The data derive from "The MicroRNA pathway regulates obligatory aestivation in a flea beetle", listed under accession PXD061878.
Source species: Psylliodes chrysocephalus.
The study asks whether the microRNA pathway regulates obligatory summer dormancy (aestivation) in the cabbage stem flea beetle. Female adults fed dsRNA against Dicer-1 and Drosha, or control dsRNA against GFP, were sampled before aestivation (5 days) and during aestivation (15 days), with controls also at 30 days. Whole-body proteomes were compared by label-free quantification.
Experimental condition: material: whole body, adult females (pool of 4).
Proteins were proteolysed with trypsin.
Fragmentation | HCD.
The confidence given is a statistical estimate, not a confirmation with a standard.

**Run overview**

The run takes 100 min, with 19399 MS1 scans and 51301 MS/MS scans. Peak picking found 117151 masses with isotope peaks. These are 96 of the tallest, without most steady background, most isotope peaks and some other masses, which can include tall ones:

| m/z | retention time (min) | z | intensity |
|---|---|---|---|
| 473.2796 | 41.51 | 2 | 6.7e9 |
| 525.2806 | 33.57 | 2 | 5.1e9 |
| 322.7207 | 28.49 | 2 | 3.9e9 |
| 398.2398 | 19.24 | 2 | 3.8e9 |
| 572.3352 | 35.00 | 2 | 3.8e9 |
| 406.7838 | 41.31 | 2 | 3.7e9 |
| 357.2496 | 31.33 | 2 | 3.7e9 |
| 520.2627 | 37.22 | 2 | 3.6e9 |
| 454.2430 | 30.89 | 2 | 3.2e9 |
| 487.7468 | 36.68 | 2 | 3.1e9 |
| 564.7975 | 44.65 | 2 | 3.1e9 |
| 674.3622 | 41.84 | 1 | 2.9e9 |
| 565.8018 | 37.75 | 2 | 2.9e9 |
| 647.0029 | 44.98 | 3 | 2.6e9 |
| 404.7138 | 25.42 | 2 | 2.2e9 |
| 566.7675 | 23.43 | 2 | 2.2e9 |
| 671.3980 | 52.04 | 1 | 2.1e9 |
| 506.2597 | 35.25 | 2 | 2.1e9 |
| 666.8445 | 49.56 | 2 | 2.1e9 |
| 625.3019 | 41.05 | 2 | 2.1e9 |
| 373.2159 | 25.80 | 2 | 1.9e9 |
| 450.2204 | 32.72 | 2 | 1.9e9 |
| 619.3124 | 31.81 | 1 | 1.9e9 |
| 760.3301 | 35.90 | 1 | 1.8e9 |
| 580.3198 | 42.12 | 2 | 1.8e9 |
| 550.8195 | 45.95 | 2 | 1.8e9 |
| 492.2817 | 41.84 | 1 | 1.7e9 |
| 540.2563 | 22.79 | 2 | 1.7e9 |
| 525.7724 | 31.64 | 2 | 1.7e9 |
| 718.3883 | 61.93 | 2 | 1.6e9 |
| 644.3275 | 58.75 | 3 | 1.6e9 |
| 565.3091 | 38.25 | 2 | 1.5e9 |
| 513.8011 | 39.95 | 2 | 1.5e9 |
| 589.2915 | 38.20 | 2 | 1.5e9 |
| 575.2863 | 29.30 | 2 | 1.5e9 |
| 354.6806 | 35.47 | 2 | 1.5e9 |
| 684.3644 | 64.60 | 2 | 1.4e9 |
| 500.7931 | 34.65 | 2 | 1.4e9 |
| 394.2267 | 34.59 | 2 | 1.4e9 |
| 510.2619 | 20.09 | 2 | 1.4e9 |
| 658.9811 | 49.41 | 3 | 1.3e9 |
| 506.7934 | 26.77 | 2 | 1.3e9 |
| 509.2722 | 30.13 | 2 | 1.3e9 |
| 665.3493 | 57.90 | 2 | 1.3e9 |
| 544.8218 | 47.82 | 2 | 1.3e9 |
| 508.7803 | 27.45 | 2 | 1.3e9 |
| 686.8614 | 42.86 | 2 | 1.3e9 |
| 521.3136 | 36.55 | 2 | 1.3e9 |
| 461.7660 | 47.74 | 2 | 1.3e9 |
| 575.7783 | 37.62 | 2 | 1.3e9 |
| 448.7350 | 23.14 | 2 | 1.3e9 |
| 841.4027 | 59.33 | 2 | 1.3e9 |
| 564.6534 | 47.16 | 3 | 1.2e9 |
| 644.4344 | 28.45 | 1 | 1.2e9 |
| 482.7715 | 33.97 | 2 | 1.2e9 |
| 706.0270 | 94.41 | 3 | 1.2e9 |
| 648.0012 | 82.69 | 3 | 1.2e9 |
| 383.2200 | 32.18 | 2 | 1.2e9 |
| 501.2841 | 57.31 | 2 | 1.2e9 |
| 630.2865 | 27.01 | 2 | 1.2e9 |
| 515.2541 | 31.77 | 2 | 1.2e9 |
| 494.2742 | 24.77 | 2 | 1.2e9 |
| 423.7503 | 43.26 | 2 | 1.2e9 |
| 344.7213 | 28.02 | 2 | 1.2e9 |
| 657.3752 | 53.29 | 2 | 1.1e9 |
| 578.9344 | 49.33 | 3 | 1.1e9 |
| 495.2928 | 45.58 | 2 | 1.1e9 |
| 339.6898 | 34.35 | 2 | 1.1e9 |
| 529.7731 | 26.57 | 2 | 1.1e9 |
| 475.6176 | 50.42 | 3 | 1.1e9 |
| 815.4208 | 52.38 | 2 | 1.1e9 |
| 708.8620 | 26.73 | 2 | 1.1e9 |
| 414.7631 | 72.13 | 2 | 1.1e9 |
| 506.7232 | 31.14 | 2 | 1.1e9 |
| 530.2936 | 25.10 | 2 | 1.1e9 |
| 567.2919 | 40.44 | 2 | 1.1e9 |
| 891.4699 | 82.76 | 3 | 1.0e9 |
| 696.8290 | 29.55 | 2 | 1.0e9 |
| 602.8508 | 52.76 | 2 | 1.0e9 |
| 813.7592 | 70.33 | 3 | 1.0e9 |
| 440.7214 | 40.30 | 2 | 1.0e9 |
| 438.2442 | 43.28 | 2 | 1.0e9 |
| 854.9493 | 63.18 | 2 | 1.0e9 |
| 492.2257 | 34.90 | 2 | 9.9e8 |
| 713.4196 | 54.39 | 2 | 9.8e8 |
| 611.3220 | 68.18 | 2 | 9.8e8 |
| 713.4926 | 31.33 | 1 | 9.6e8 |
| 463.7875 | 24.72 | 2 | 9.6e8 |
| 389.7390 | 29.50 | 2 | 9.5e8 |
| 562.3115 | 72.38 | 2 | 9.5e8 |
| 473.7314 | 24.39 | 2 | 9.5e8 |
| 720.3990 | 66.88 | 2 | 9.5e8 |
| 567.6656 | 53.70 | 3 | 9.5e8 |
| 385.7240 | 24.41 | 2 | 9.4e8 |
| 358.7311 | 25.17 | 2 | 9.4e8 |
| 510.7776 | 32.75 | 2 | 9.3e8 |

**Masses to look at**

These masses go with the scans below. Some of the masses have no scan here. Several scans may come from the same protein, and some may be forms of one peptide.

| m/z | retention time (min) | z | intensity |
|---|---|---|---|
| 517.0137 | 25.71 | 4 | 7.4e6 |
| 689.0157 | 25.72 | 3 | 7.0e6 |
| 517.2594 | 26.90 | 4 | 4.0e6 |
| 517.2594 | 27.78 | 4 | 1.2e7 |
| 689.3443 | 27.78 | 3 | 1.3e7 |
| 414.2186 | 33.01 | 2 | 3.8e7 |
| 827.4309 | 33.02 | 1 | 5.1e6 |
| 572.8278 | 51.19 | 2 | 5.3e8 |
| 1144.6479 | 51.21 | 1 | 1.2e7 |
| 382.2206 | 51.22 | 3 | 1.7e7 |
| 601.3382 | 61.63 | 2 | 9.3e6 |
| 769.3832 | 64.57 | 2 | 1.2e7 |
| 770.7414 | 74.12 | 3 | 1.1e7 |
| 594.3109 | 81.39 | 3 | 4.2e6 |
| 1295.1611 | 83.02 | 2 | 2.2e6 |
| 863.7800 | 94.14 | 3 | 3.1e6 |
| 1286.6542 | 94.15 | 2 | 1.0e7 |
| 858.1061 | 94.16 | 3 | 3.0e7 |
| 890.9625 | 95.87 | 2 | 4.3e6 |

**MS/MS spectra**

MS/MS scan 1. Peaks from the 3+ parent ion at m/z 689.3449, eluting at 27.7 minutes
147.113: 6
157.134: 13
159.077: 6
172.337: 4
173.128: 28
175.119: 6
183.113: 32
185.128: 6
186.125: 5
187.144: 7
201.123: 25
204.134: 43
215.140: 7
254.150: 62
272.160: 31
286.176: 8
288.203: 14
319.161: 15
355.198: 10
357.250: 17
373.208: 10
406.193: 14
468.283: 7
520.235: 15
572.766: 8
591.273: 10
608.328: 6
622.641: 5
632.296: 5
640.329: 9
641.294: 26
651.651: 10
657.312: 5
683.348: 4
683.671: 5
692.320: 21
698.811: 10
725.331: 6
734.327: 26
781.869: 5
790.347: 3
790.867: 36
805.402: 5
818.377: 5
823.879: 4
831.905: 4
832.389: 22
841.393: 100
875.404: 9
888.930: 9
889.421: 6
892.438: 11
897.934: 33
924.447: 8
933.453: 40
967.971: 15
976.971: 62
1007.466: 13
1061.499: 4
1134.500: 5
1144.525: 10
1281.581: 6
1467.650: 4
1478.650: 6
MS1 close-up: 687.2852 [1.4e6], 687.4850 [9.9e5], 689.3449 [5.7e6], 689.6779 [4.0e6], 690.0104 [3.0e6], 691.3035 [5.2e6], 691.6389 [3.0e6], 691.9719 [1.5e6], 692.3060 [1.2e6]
Ions assigned: 147.113 [y1 +K]; 204.134 [y2 +G]; 319.161 [y3 +N(+0.98)]; 406.193 [y4 +S]; 520.235 [y5 +N]; 591.273 [y6 +A]; 692.320 [y7 +T]; 805.402 [y8 +I]; 892.438 [y9 +S]; 1007.466 [y10 +D]; 1144.525 [y11 +H]; 572.766 [y11(2+)]; 1281.581 [y12 +H]; 641.294 [y12(2+)]; 698.811 [y13(2+) +D]; 1467.650 [y14 +A]; 734.327 [y14(2+)]; 790.867 [y15(2+) +L]; 841.393 [y16(2+) +T]; 897.934 [y17(2+) +I]; 933.453 [y18(2+) +A]; 622.641 [y18(3+)]; 976.971 [y19(2+) +S]; 651.651 [y19(3+)]; 201.123 [b2 +IS]; 272.160 [b3 +A]; 186.125 [y2-H2O]; 875.404 [y9-NH3]; 781.869 [y15-H2O(2+)]; 832.389 [y16-H2O(2+)]; 888.930 [y17-H2O(2+)]; 889.421 [y17-NH3(2+)]; 924.447 [y18-H2O(2+)]; 967.971 [y19-H2O(2+)]; 183.113 [b2-H2O]; 254.150 [b3-H2O]; 468.283 [b5-H2O]; 173.128 [a2]; 683.671 [p-NH3(3+)]; 157.134 [int. AI-CO]; 159.077 [int. SA]; 185.128 [int. AI]; 187.144 [int. IT-CO]; 215.140 [int. IT]; 286.176 [int. AIT]; 373.208 [int. SAIT]
Plausible peptides:
#1 ISAITLADHHDSITANSN(+0.98)GK (99%)

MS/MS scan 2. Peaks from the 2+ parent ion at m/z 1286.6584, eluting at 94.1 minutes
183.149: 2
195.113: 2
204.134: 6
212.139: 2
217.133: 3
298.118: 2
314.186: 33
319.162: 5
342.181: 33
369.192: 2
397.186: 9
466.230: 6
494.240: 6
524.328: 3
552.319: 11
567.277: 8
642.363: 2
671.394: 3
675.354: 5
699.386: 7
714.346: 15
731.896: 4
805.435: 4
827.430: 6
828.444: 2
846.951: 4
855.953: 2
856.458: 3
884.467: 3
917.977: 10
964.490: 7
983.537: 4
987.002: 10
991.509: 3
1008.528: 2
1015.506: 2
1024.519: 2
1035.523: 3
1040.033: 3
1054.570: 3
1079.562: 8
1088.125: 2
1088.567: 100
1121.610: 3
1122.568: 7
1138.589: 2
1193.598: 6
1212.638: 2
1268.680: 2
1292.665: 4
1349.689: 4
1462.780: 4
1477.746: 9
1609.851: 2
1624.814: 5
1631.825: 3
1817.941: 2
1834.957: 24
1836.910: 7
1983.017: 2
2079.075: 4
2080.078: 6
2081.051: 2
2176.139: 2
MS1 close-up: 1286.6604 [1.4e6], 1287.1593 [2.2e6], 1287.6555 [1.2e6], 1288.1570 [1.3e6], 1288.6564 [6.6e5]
Ions assigned: 204.134 [y2 +GK]; 319.162 [y3 +D]; 466.230 [y4 +F]; 567.277 [y5 +T]; 714.346 [y6 +F]; 827.430 [y7 +I]; 964.490 [y8 +H]; 1035.523 [y9 +A]; 1122.568 [y10 +S]; 1193.598 [y11 +A]; 1292.665 [y12 +V]; 1477.746 [y14 +GQ]; 1624.814 [y15 +F]; 1834.957 [y17 +PL]; 917.977 [y17(2+)]; 991.509 [y18(2+) +F]; 2079.075 [y19 +P]; 1040.033 [y19(2+)]; 2176.139 [y20 +P]; 1088.567 [y20(2+)]; 298.118 [b2 +(-17.03)-QW]; 397.186 [b3 +V]; 494.240 [b4 +P]; 1817.941 [y17-NH3]; 1079.562 [y20-H2O(2+)]; 369.192 [a3]; 195.113 [int. PP]; 342.181 [int. PPF]; 552.319 [int. PPFPL]; 642.363 [int. PLFGQV]; 699.386 [int. PPFPLF]; 2080.078 [y19 iso1]
Plausible peptides:
#1 (-17.03)-QWVPPFPLFGQVASAHIFTFDGK (99%)

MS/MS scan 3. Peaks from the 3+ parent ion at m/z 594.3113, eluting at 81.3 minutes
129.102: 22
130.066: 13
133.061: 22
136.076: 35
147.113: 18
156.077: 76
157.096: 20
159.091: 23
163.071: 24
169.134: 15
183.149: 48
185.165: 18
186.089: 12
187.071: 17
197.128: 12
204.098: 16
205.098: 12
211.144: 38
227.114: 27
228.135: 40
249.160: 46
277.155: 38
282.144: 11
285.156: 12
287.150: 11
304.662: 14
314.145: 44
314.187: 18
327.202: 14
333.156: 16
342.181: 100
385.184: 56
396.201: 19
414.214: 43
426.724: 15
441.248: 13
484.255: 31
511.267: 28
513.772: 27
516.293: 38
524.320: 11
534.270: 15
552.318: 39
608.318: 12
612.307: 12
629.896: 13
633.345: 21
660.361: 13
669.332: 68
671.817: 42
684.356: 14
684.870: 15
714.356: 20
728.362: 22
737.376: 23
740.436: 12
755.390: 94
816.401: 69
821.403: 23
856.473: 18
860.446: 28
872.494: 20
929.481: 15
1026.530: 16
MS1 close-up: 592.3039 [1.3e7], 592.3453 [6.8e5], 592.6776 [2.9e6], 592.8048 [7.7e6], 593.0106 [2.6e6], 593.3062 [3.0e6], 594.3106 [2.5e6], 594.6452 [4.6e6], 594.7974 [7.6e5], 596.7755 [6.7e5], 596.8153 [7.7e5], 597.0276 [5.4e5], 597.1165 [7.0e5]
Ions assigned: 156.077 [y1 +H]; 227.114 [y2 +A]; 314.145 [y3 +S]; 385.184 [y4 +A]; 484.255 [y5 +V]; 612.307 [y6 +Q]; 669.332 [y7 +G]; 816.401 [y8 +F]; 929.481 [y9 +L]; 1026.530 [y10 +P]; 513.772 [y10(2+)]; 684.356 [y13(2+) +PPF]; 414.214 [b3 +QWV]; 511.267 [b4 +P]; 608.318 [b5 +P]; 755.390 [b6 +F]; 396.201 [b3-H2O]; 737.376 [b6-H2O]; 287.150 [a2]; 169.134 [int. VP-CO]; 183.149 [int. PL-CO]; 186.089 [int. GQ]; 197.128 [int. VP]; 205.098 [int. FG]; 211.144 [int. PL]; 228.135 [int. QV]; 285.156 [int. GQV]; 333.156 [int. FGQ]; 342.181 [int. PPF]; 441.248 [int. VPPF]; 552.318 [int. PPFPL]; 159.091 [imm. W]
Plausible peptides:
#1 QWVPPFPLFGQVASAH (99%)

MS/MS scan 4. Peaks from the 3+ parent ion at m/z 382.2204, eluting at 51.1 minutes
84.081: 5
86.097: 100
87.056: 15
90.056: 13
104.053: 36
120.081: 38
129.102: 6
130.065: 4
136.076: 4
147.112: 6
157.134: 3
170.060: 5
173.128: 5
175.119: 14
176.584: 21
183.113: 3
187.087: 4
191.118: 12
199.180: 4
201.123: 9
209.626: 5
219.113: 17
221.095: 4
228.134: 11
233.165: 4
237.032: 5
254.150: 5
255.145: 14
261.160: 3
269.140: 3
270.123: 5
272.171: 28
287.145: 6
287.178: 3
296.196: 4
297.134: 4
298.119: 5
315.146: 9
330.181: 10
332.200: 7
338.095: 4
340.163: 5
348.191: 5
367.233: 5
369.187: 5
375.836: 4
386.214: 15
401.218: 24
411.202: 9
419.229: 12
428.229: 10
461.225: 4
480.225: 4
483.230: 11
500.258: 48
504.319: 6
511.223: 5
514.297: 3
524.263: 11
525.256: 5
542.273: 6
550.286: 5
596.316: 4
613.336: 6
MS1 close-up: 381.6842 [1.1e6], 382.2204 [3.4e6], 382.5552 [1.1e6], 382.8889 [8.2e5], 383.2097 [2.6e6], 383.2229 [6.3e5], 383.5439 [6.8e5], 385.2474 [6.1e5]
Ions assigned: 175.119 [y1 +R]; 272.171 [y2 +P]; 386.214 [y3 +N]; 500.258 [y4 +N]; 613.336 [y5 +L]; 219.113 [b2 +FA]; 332.200 [b3 +L]; 419.229 [b4 +S]; 255.145 [y2-NH3]; 369.187 [y3-NH3]; 483.230 [y4-NH3]; 596.316 [y5-NH3]; 401.218 [b4-H2O]; 514.297 [b5-H2O]; 191.118 [a2]; 173.128 [int. LS-CO]; 183.113 [int. LS-H2O]; 201.123 [int. LS]; 228.134 [int. LN]; 86.097 [imm. L/I]; 87.056 [imm. N]; 120.081 [imm. F]
Plausible peptides:
#1 FALSLLNNPR (99%)

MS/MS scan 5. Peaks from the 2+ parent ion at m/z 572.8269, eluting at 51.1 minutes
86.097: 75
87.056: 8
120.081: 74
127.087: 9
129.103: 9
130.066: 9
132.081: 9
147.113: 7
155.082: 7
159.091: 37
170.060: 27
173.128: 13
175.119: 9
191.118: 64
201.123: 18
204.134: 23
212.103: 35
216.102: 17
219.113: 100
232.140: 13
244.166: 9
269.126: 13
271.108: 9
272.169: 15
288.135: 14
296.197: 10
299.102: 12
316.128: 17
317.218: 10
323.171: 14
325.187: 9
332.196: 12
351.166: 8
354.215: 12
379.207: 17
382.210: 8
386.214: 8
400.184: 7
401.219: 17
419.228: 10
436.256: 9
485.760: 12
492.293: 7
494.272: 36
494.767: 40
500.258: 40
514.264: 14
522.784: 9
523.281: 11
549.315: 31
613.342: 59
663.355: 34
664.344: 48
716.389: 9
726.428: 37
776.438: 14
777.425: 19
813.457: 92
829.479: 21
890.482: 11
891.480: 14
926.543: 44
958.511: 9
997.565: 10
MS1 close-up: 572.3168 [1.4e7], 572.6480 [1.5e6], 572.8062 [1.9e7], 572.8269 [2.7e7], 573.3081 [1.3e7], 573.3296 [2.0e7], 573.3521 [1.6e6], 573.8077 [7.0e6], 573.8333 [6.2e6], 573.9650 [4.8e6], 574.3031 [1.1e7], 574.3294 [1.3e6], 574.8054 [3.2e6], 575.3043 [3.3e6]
Same neutral mass as scan 4, in a different charge state and at about the same time. Recurring here: scan 4's b2, b3, b4, y1, y2, y3, y4 and y5.
Ions assigned: 175.119 [y1 +R]; 272.169 [y2 +P]; 386.214 [y3 +N]; 500.258 [y4 +N]; 613.342 [y5 +L]; 726.428 [y6 +L]; 813.457 [y7 +S]; 926.543 [y8 +L]; 997.565 [y9 +A]; 219.113 [b2 +FA]; 332.196 [b3 +L]; 419.228 [b4 +S]; 401.219 [b4-H2O]; 191.118 [a2]; 173.128 [int. LS-CO]; 201.123 [int. LS]; 212.103 [int. NP]; 86.097 [imm. L/I]; 87.056 [imm. N]; 120.081 [imm. F]
Plausible peptides:
#1 FALSLLNNPR (99%)

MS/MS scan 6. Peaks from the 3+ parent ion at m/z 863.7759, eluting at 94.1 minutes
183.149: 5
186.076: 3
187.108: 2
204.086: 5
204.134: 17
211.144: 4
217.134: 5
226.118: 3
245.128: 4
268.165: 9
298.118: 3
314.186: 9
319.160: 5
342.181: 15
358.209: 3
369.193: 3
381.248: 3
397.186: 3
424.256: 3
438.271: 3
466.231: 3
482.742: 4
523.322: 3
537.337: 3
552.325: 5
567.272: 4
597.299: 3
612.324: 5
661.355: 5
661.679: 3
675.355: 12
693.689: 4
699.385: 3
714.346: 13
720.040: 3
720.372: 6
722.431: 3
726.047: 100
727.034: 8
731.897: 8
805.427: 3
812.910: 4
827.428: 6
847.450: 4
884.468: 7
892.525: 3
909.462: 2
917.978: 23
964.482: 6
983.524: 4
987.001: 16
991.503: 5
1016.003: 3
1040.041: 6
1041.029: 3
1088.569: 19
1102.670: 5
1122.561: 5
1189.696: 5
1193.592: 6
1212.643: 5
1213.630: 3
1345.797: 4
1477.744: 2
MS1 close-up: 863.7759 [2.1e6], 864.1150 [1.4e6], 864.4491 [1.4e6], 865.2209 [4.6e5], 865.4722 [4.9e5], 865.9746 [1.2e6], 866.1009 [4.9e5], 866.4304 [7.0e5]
Against scan 2, this peptide measures about 17.00 Da heavier. Recurring here: that scan's y8, y10, y11, y14, y17(2+), y18(2+), y19(2+) and y20(2+).
Ions assigned: 204.134 [y2 +GK]; 319.160 [y3 +D]; 466.231 [y4 +F]; 567.272 [y5 +T]; 714.346 [y6 +F]; 827.428 [y7 +I]; 964.482 [y8 +H]; 482.742 [y8(2+)]; 1122.561 [y10 +SA]; 1193.592 [y11 +A]; 597.299 [y11(2+)]; 1477.744 [y14 +GQV]; 812.910 [y15(2+) +F]; 917.978 [y17(2+) +PL]; 991.503 [y18(2+) +F]; 1040.041 [y19(2+) +P]; 1088.569 [y20(2+) +P]; 726.047 [y20(3+)]; 187.108 [y2-NH3]; 909.462 [y17-NH3(2+)]; 298.118 [b2-NH3]; 397.186 [b3-NH3]; 342.181 [int. PPF]; 358.209 [int. FPL]; 699.385 [int. PPFPLF]
Plausible peptides:
#1 QWVPPFPLFGQVASAHIFTFDGK (90%)

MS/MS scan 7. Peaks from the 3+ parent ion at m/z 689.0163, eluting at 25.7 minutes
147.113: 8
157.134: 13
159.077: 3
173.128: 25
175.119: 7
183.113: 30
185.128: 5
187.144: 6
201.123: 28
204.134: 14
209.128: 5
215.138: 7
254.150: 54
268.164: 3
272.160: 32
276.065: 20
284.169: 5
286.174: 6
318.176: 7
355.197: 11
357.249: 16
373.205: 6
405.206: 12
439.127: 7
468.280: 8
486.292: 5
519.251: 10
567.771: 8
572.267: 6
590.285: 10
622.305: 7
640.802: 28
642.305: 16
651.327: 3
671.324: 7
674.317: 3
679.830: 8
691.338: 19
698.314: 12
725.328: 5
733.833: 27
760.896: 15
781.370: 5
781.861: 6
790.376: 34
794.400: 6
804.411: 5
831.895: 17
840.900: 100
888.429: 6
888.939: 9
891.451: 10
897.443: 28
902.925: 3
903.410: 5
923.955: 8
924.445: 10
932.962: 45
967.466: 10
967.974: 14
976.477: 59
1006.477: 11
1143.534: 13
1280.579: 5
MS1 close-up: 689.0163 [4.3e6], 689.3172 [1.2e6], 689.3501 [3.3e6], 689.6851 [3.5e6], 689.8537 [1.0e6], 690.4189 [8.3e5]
Against scan 1, this peptide measures about 0.99 Da lighter. Recurring here: that scan's b2, b3, y1 and y2. Moved by the same mass: scan 1's y3 to 318.176, y4 to 405.206, y5 to 519.251, y6 to 590.285, y7 to 691.338.
Ions assigned: 147.113 [y1 +K]; 204.134 [y2 +G]; 318.176 [y3 +N]; 405.206 [y4 +S]; 519.251 [y5 +N]; 590.285 [y6 +A]; 691.338 [y7 +T]; 804.411 [y8 +I]; 891.451 [y9 +S]; 1006.477 [y10 +D]; 1143.534 [y11 +H]; 572.267 [y11(2+)]; 640.802 [y12(2+) +H]; 698.314 [y13(2+) +D]; 733.833 [y14(2+) +A]; 790.376 [y15(2+) +L]; 840.900 [y16(2+) +T]; 897.443 [y17(2+) +I]; 932.962 [y18(2+) +A]; 976.477 [y19(2+) +S]; 201.123 [b2 +IS]; 272.160 [b3 +A]; 486.292 [b5 +IT]; 674.317 [y7-NH3]; 725.328 [y14-NH3(2+)]; 781.370 [y15-H2O(2+)]; 781.861 [y15-NH3(2+)]; 831.895 [y16-H2O(2+)]; 888.429 [y17-H2O(2+)]; 888.939 [y17-NH3(2+)]; 923.955 [y18-H2O(2+)]; 924.445 [y18-NH3(2+)]; 967.466 [y19-H2O(2+)]; 967.974 [y19-NH3(2+)]; 183.113 [b2-H2O]; 254.150 [b3-H2O]; 468.280 [b5-H2O]; 622.305 [b12-H2O(2+)]; 173.128 [a2]; 157.134 [int. AI-CO]; 159.077 [int. SA]; 185.128 [int. AI]; 187.144 [int. IT-CO]; 215.138 [int. IT]; 268.164 [int. AIT-H2O]; 286.174 [int. AIT]; 373.205 [int. SAIT]
Plausible peptides:
#1 ISAITLADHHDSITANSNGK (99%)

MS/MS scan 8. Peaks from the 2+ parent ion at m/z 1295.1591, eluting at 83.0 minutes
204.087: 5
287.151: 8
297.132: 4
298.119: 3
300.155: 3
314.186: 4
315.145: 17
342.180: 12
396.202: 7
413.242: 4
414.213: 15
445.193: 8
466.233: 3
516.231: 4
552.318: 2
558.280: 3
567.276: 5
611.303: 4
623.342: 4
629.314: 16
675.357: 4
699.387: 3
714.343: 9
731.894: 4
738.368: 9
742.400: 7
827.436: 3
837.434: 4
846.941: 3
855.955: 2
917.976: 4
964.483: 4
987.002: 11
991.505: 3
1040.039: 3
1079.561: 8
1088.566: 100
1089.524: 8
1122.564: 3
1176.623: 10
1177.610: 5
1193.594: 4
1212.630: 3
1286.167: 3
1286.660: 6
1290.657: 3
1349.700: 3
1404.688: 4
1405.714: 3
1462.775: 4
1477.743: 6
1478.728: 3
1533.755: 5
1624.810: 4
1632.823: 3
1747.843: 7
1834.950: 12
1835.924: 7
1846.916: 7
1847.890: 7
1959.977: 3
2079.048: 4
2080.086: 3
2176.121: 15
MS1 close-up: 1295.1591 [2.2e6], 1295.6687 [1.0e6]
Same neutral mass as scan 6, in a different charge state, but 11 min earlier. Shared peaks include scan 6's y8, y10, y11, y14, y17(2+), y18(2+), y19(2+) and y20(2+).
Ions assigned: 466.233 [y4]; 567.276 [y5 +T]; 714.343 [y6 +F]; 827.436 [y7 +I]; 964.483 [y8 +H]; 1122.564 [y10 +SA]; 1193.594 [y11 +A]; 1477.743 [y14 +GQV]; 1624.810 [y15 +F]; 1834.950 [y17 +PL]; 917.976 [y17(2+)]; 991.505 [y18(2+) +F]; 2079.048 [y19 +P]; 1040.039 [y19(2+)]; 2176.121 [y20 +P]; 1088.566 [y20(2+)]; 315.145 [b2 +QW]; 414.213 [b3 +V]; 1079.561 [y20-H2O(2+)]; 297.132 [b2-H2O]; 298.119 [b2-NH3]; 396.202 [b3-H2O]; 738.368 [b6-NH3]; 287.151 [a2]; 1286.167 [p-H2O(2+)]; 1286.660 [p-NH3(2+)]; 342.180 [int. PPF]; 552.318 [int. PPFPL]; 699.387 [int. PPFPLF]
Plausible peptides:
#1 QWVPPFPLFGQVASAHIFTFDGK (90%)

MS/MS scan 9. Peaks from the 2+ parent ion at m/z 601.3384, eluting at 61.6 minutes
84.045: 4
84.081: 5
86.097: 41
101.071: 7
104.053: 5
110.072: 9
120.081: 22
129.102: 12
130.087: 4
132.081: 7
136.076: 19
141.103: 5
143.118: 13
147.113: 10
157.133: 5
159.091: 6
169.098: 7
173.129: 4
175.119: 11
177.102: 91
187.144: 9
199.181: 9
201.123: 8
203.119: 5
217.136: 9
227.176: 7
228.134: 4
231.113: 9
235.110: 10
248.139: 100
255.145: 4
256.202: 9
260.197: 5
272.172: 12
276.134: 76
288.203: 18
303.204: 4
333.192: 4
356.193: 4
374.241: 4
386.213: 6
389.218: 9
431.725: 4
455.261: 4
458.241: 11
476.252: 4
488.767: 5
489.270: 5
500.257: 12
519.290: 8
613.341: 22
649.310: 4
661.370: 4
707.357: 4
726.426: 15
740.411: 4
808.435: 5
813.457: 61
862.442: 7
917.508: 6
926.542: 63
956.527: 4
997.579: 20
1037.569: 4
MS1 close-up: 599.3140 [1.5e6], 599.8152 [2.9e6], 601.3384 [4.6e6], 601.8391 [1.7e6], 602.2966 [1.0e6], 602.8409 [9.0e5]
Compared with scan 4, this peptide measures about 57.02 Da heavier. Recurring here: scan 4's y1, y2, y3, y4 and y5. Moved by the same mass: that scan's b2 to 276.134, b3 to 389.218, b4 to 476.252.
Ions assigned: 175.119 [y1 +R]; 272.172 [y2 +P]; 386.213 [y3 +N]; 500.257 [y4 +N]; 613.341 [y5 +L]; 726.426 [y6 +L]; 813.457 [y7 +S]; 926.542 [y8 +L]; 997.579 [y9 +A]; 276.134 [b2 +(+57.02)-FA]; 389.218 [b3 +L]; 476.252 [b4 +S]; 255.145 [y2-NH3]; 455.261 [y8-NH3(2+)]; 458.241 [b4-H2O]; 177.102 [a1]; 248.139 [a2]; 173.129 [int. LS-CO]; 199.181 [int. LL-CO]; 201.123 [int. LS]; 227.176 [int. LL]; 228.134 [int. LN]; 86.097 [imm. L/I]; 120.081 [imm. F]
Plausible peptides:
#1 (+57.02)-FALSLLNNPR (85%)

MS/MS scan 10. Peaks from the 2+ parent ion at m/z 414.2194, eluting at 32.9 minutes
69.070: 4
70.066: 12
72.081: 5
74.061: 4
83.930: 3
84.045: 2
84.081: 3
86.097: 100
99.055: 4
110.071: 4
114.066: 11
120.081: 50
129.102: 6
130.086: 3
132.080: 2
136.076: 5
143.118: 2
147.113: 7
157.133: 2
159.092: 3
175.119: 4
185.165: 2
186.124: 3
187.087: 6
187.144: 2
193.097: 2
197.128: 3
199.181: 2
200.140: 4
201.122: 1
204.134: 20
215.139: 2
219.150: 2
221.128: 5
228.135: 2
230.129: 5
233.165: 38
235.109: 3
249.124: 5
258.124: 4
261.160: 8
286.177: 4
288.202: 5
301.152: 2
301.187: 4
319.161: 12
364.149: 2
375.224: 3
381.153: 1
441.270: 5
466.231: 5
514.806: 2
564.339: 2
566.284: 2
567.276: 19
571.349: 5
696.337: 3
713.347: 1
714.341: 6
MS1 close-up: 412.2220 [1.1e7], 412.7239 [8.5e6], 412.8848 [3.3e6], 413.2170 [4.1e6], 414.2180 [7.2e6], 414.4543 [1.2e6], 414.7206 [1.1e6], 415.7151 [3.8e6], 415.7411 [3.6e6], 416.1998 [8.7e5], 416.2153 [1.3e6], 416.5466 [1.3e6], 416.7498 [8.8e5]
Compared with scan 8, this peptide measures about 1761.88 Da lighter. Recurring here: that scan's y4, y5 and y6.
Ions assigned: 147.113 [y1 +K]; 204.134 [y2 +G]; 319.161 [y3 +D]; 466.231 [y4 +F]; 567.276 [y5 +T]; 714.341 [y6 +F]; 261.160 [b2 +IF]; 129.102 [y1-H2O]; 130.086 [y1-NH3]; 186.124 [y2-H2O]; 301.152 [y3-H2O]; 696.337 [y6-H2O]; 233.165 [a2]; 221.128 [int. FT-CO]; 249.124 [int. FT]; 364.149 [int. TFD]; 74.061 [imm. T]; 84.081 [imm. K-NH3]; 86.097 [imm. L/I]; 120.081 [imm. F]
Plausible peptides:
#1 IFTFDGK (99%)

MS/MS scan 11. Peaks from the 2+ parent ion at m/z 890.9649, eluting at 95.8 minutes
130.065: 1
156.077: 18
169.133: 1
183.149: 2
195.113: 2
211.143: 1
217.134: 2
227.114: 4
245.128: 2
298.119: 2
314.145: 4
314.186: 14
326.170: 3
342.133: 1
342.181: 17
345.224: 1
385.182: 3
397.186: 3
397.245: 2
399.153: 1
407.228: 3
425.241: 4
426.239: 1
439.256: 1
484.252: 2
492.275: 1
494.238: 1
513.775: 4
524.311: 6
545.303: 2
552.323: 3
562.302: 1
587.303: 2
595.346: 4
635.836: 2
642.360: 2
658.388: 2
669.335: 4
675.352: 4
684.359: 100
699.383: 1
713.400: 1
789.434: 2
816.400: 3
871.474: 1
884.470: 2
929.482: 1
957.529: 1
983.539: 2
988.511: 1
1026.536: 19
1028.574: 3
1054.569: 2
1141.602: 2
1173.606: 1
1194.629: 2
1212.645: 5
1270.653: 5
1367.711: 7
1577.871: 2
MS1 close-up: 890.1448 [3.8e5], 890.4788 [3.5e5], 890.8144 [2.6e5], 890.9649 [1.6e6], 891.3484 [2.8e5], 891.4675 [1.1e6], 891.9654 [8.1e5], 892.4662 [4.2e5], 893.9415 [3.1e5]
The same neutral mass as scan 3, in a different charge state, but 14 min later. The peaks in common include that scan's y4, y5, y7, y8, y9, y10, y10(2+) and y13(2+).
Ions assigned: 156.077 [y1 +H]; 227.114 [y2 +A]; 314.145 [y3 +S]; 385.182 [y4 +A]; 484.252 [y5 +V]; 669.335 [y7 +GQ]; 816.400 [y8 +F]; 929.482 [y9 +L]; 1026.536 [y10 +P]; 513.775 [y10(2+)]; 1173.606 [y11 +F]; 587.303 [y11(2+)]; 1270.653 [y12 +P]; 635.836 [y12(2+)]; 1367.711 [y13 +P]; 684.359 [y13(2+)]; 675.352 [y13-H2O(2+)]; 298.119 [b2-NH3]; 397.186 [b3-NH3]; 494.238 [b4-NH3]; 183.149 [int. PL-CO]; 195.113 [int. PP]; 211.143 [int. PL]; 217.134 [int. PF-CO]; 245.128 [int. PF]; 342.181 [int. PPF]; 642.360 [int. PLFGQV]; 699.383 [int. PPFPLF]
Plausible peptides:
#1 QWVPPFPLFGQVASAH (99%)

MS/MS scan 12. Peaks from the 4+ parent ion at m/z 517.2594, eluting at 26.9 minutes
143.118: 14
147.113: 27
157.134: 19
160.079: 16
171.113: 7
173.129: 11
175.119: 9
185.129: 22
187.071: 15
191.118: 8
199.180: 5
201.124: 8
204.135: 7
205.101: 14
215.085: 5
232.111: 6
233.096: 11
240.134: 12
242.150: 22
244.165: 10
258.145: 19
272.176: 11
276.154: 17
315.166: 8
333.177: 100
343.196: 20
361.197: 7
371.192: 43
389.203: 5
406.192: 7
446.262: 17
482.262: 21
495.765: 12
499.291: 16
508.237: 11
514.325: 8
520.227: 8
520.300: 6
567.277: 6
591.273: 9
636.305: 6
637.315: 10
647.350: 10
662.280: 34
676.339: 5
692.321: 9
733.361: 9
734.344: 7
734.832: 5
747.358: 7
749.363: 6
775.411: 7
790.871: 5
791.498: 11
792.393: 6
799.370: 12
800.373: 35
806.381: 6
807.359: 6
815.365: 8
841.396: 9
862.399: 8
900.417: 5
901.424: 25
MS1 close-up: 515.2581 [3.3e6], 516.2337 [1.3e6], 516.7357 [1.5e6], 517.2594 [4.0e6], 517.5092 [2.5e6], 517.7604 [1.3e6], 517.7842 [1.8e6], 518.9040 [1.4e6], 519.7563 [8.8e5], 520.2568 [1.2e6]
Same neutral mass as scan 1, at another charge. Shared peaks include that scan's b2, y1, y2, y4, y6, y7, y15(2+) and y16(2+).
Ions assigned: 147.113 [y1 +K]; 204.135 [y2 +G]; 406.192 [y4 +SN(+0.98)]; 591.273 [y6 +AN]; 692.321 [y7 +T]; 790.871 [y15(2+)]; 841.396 [y16(2+) +T]; 201.124 [b2 +IS]; 173.129 [a2]; 244.165 [a3]
Plausible peptides:
#1 ISAITLADHHDSITANSN(+0.98)GK (85%)

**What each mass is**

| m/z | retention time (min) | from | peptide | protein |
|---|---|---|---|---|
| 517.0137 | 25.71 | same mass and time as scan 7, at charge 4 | ISAITLADHHDSITANSNGK | Apolipophorin (A0A9P0CET2) |
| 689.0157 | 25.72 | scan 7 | ISAITLADHHDSITANSNGK | Apolipophorin (A0A9P0CET2) |
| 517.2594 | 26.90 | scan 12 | ISAITLADHHDSITANSN(+0.98)GK | Apolipophorin (A0A9P0CET2) |
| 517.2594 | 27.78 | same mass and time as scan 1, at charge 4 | ISAITLADHHDSITANSN(+0.98)GK | Apolipophorin (A0A9P0CET2) |
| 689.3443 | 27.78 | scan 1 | ISAITLADHHDSITANSN(+0.98)GK | Apolipophorin (A0A9P0CET2) |
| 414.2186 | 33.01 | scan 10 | IFTFDGK | Apolipophorin (A0A9P0CET2) |
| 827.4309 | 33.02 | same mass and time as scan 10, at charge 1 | IFTFDGK | Apolipophorin (A0A9P0CET2) |
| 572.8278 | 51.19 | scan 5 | FALSLLNNPR | Apolipophorin (A0A9P0CET2) |
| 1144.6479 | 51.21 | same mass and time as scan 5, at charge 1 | FALSLLNNPR | Apolipophorin (A0A9P0CET2) |
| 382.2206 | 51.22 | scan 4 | FALSLLNNPR | Apolipophorin (A0A9P0CET2) |
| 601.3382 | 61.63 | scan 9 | (+57.02)-FALSLLNNPR | Apolipophorin (A0A9P0CET2) |
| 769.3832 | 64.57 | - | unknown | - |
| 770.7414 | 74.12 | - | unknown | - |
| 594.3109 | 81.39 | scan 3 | QWVPPFPLFGQVASAH | Apolipophorin (A0A9P0CET2) |
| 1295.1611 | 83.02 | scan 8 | QWVPPFPLFGQVASAHIFTFDGK | Apolipophorin (A0A9P0CET2) |
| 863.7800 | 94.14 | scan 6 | QWVPPFPLFGQVASAHIFTFDGK | Apolipophorin (A0A9P0CET2) |
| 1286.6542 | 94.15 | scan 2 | (-17.03)-QWVPPFPLFGQVASAHIFTFDGK | Apolipophorin (A0A9P0CET2) |
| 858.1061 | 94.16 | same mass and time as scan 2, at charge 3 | (-17.03)-QWVPPFPLFGQVASAHIFTFDGK | Apolipophorin (A0A9P0CET2) |
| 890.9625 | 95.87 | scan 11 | QWVPPFPLFGQVASAH | Apolipophorin (A0A9P0CET2) |

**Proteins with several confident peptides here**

- Scans 1, 2, 3, 4, 5, 6, 7, 8, 9, 10, 11 and 12: 5 peptides of Apolipophorin (PSYICH_LOCUS3168, A0A9P0CET2). These scans cover residues 2787-2819 and 2851-2870 of its 3356 residues.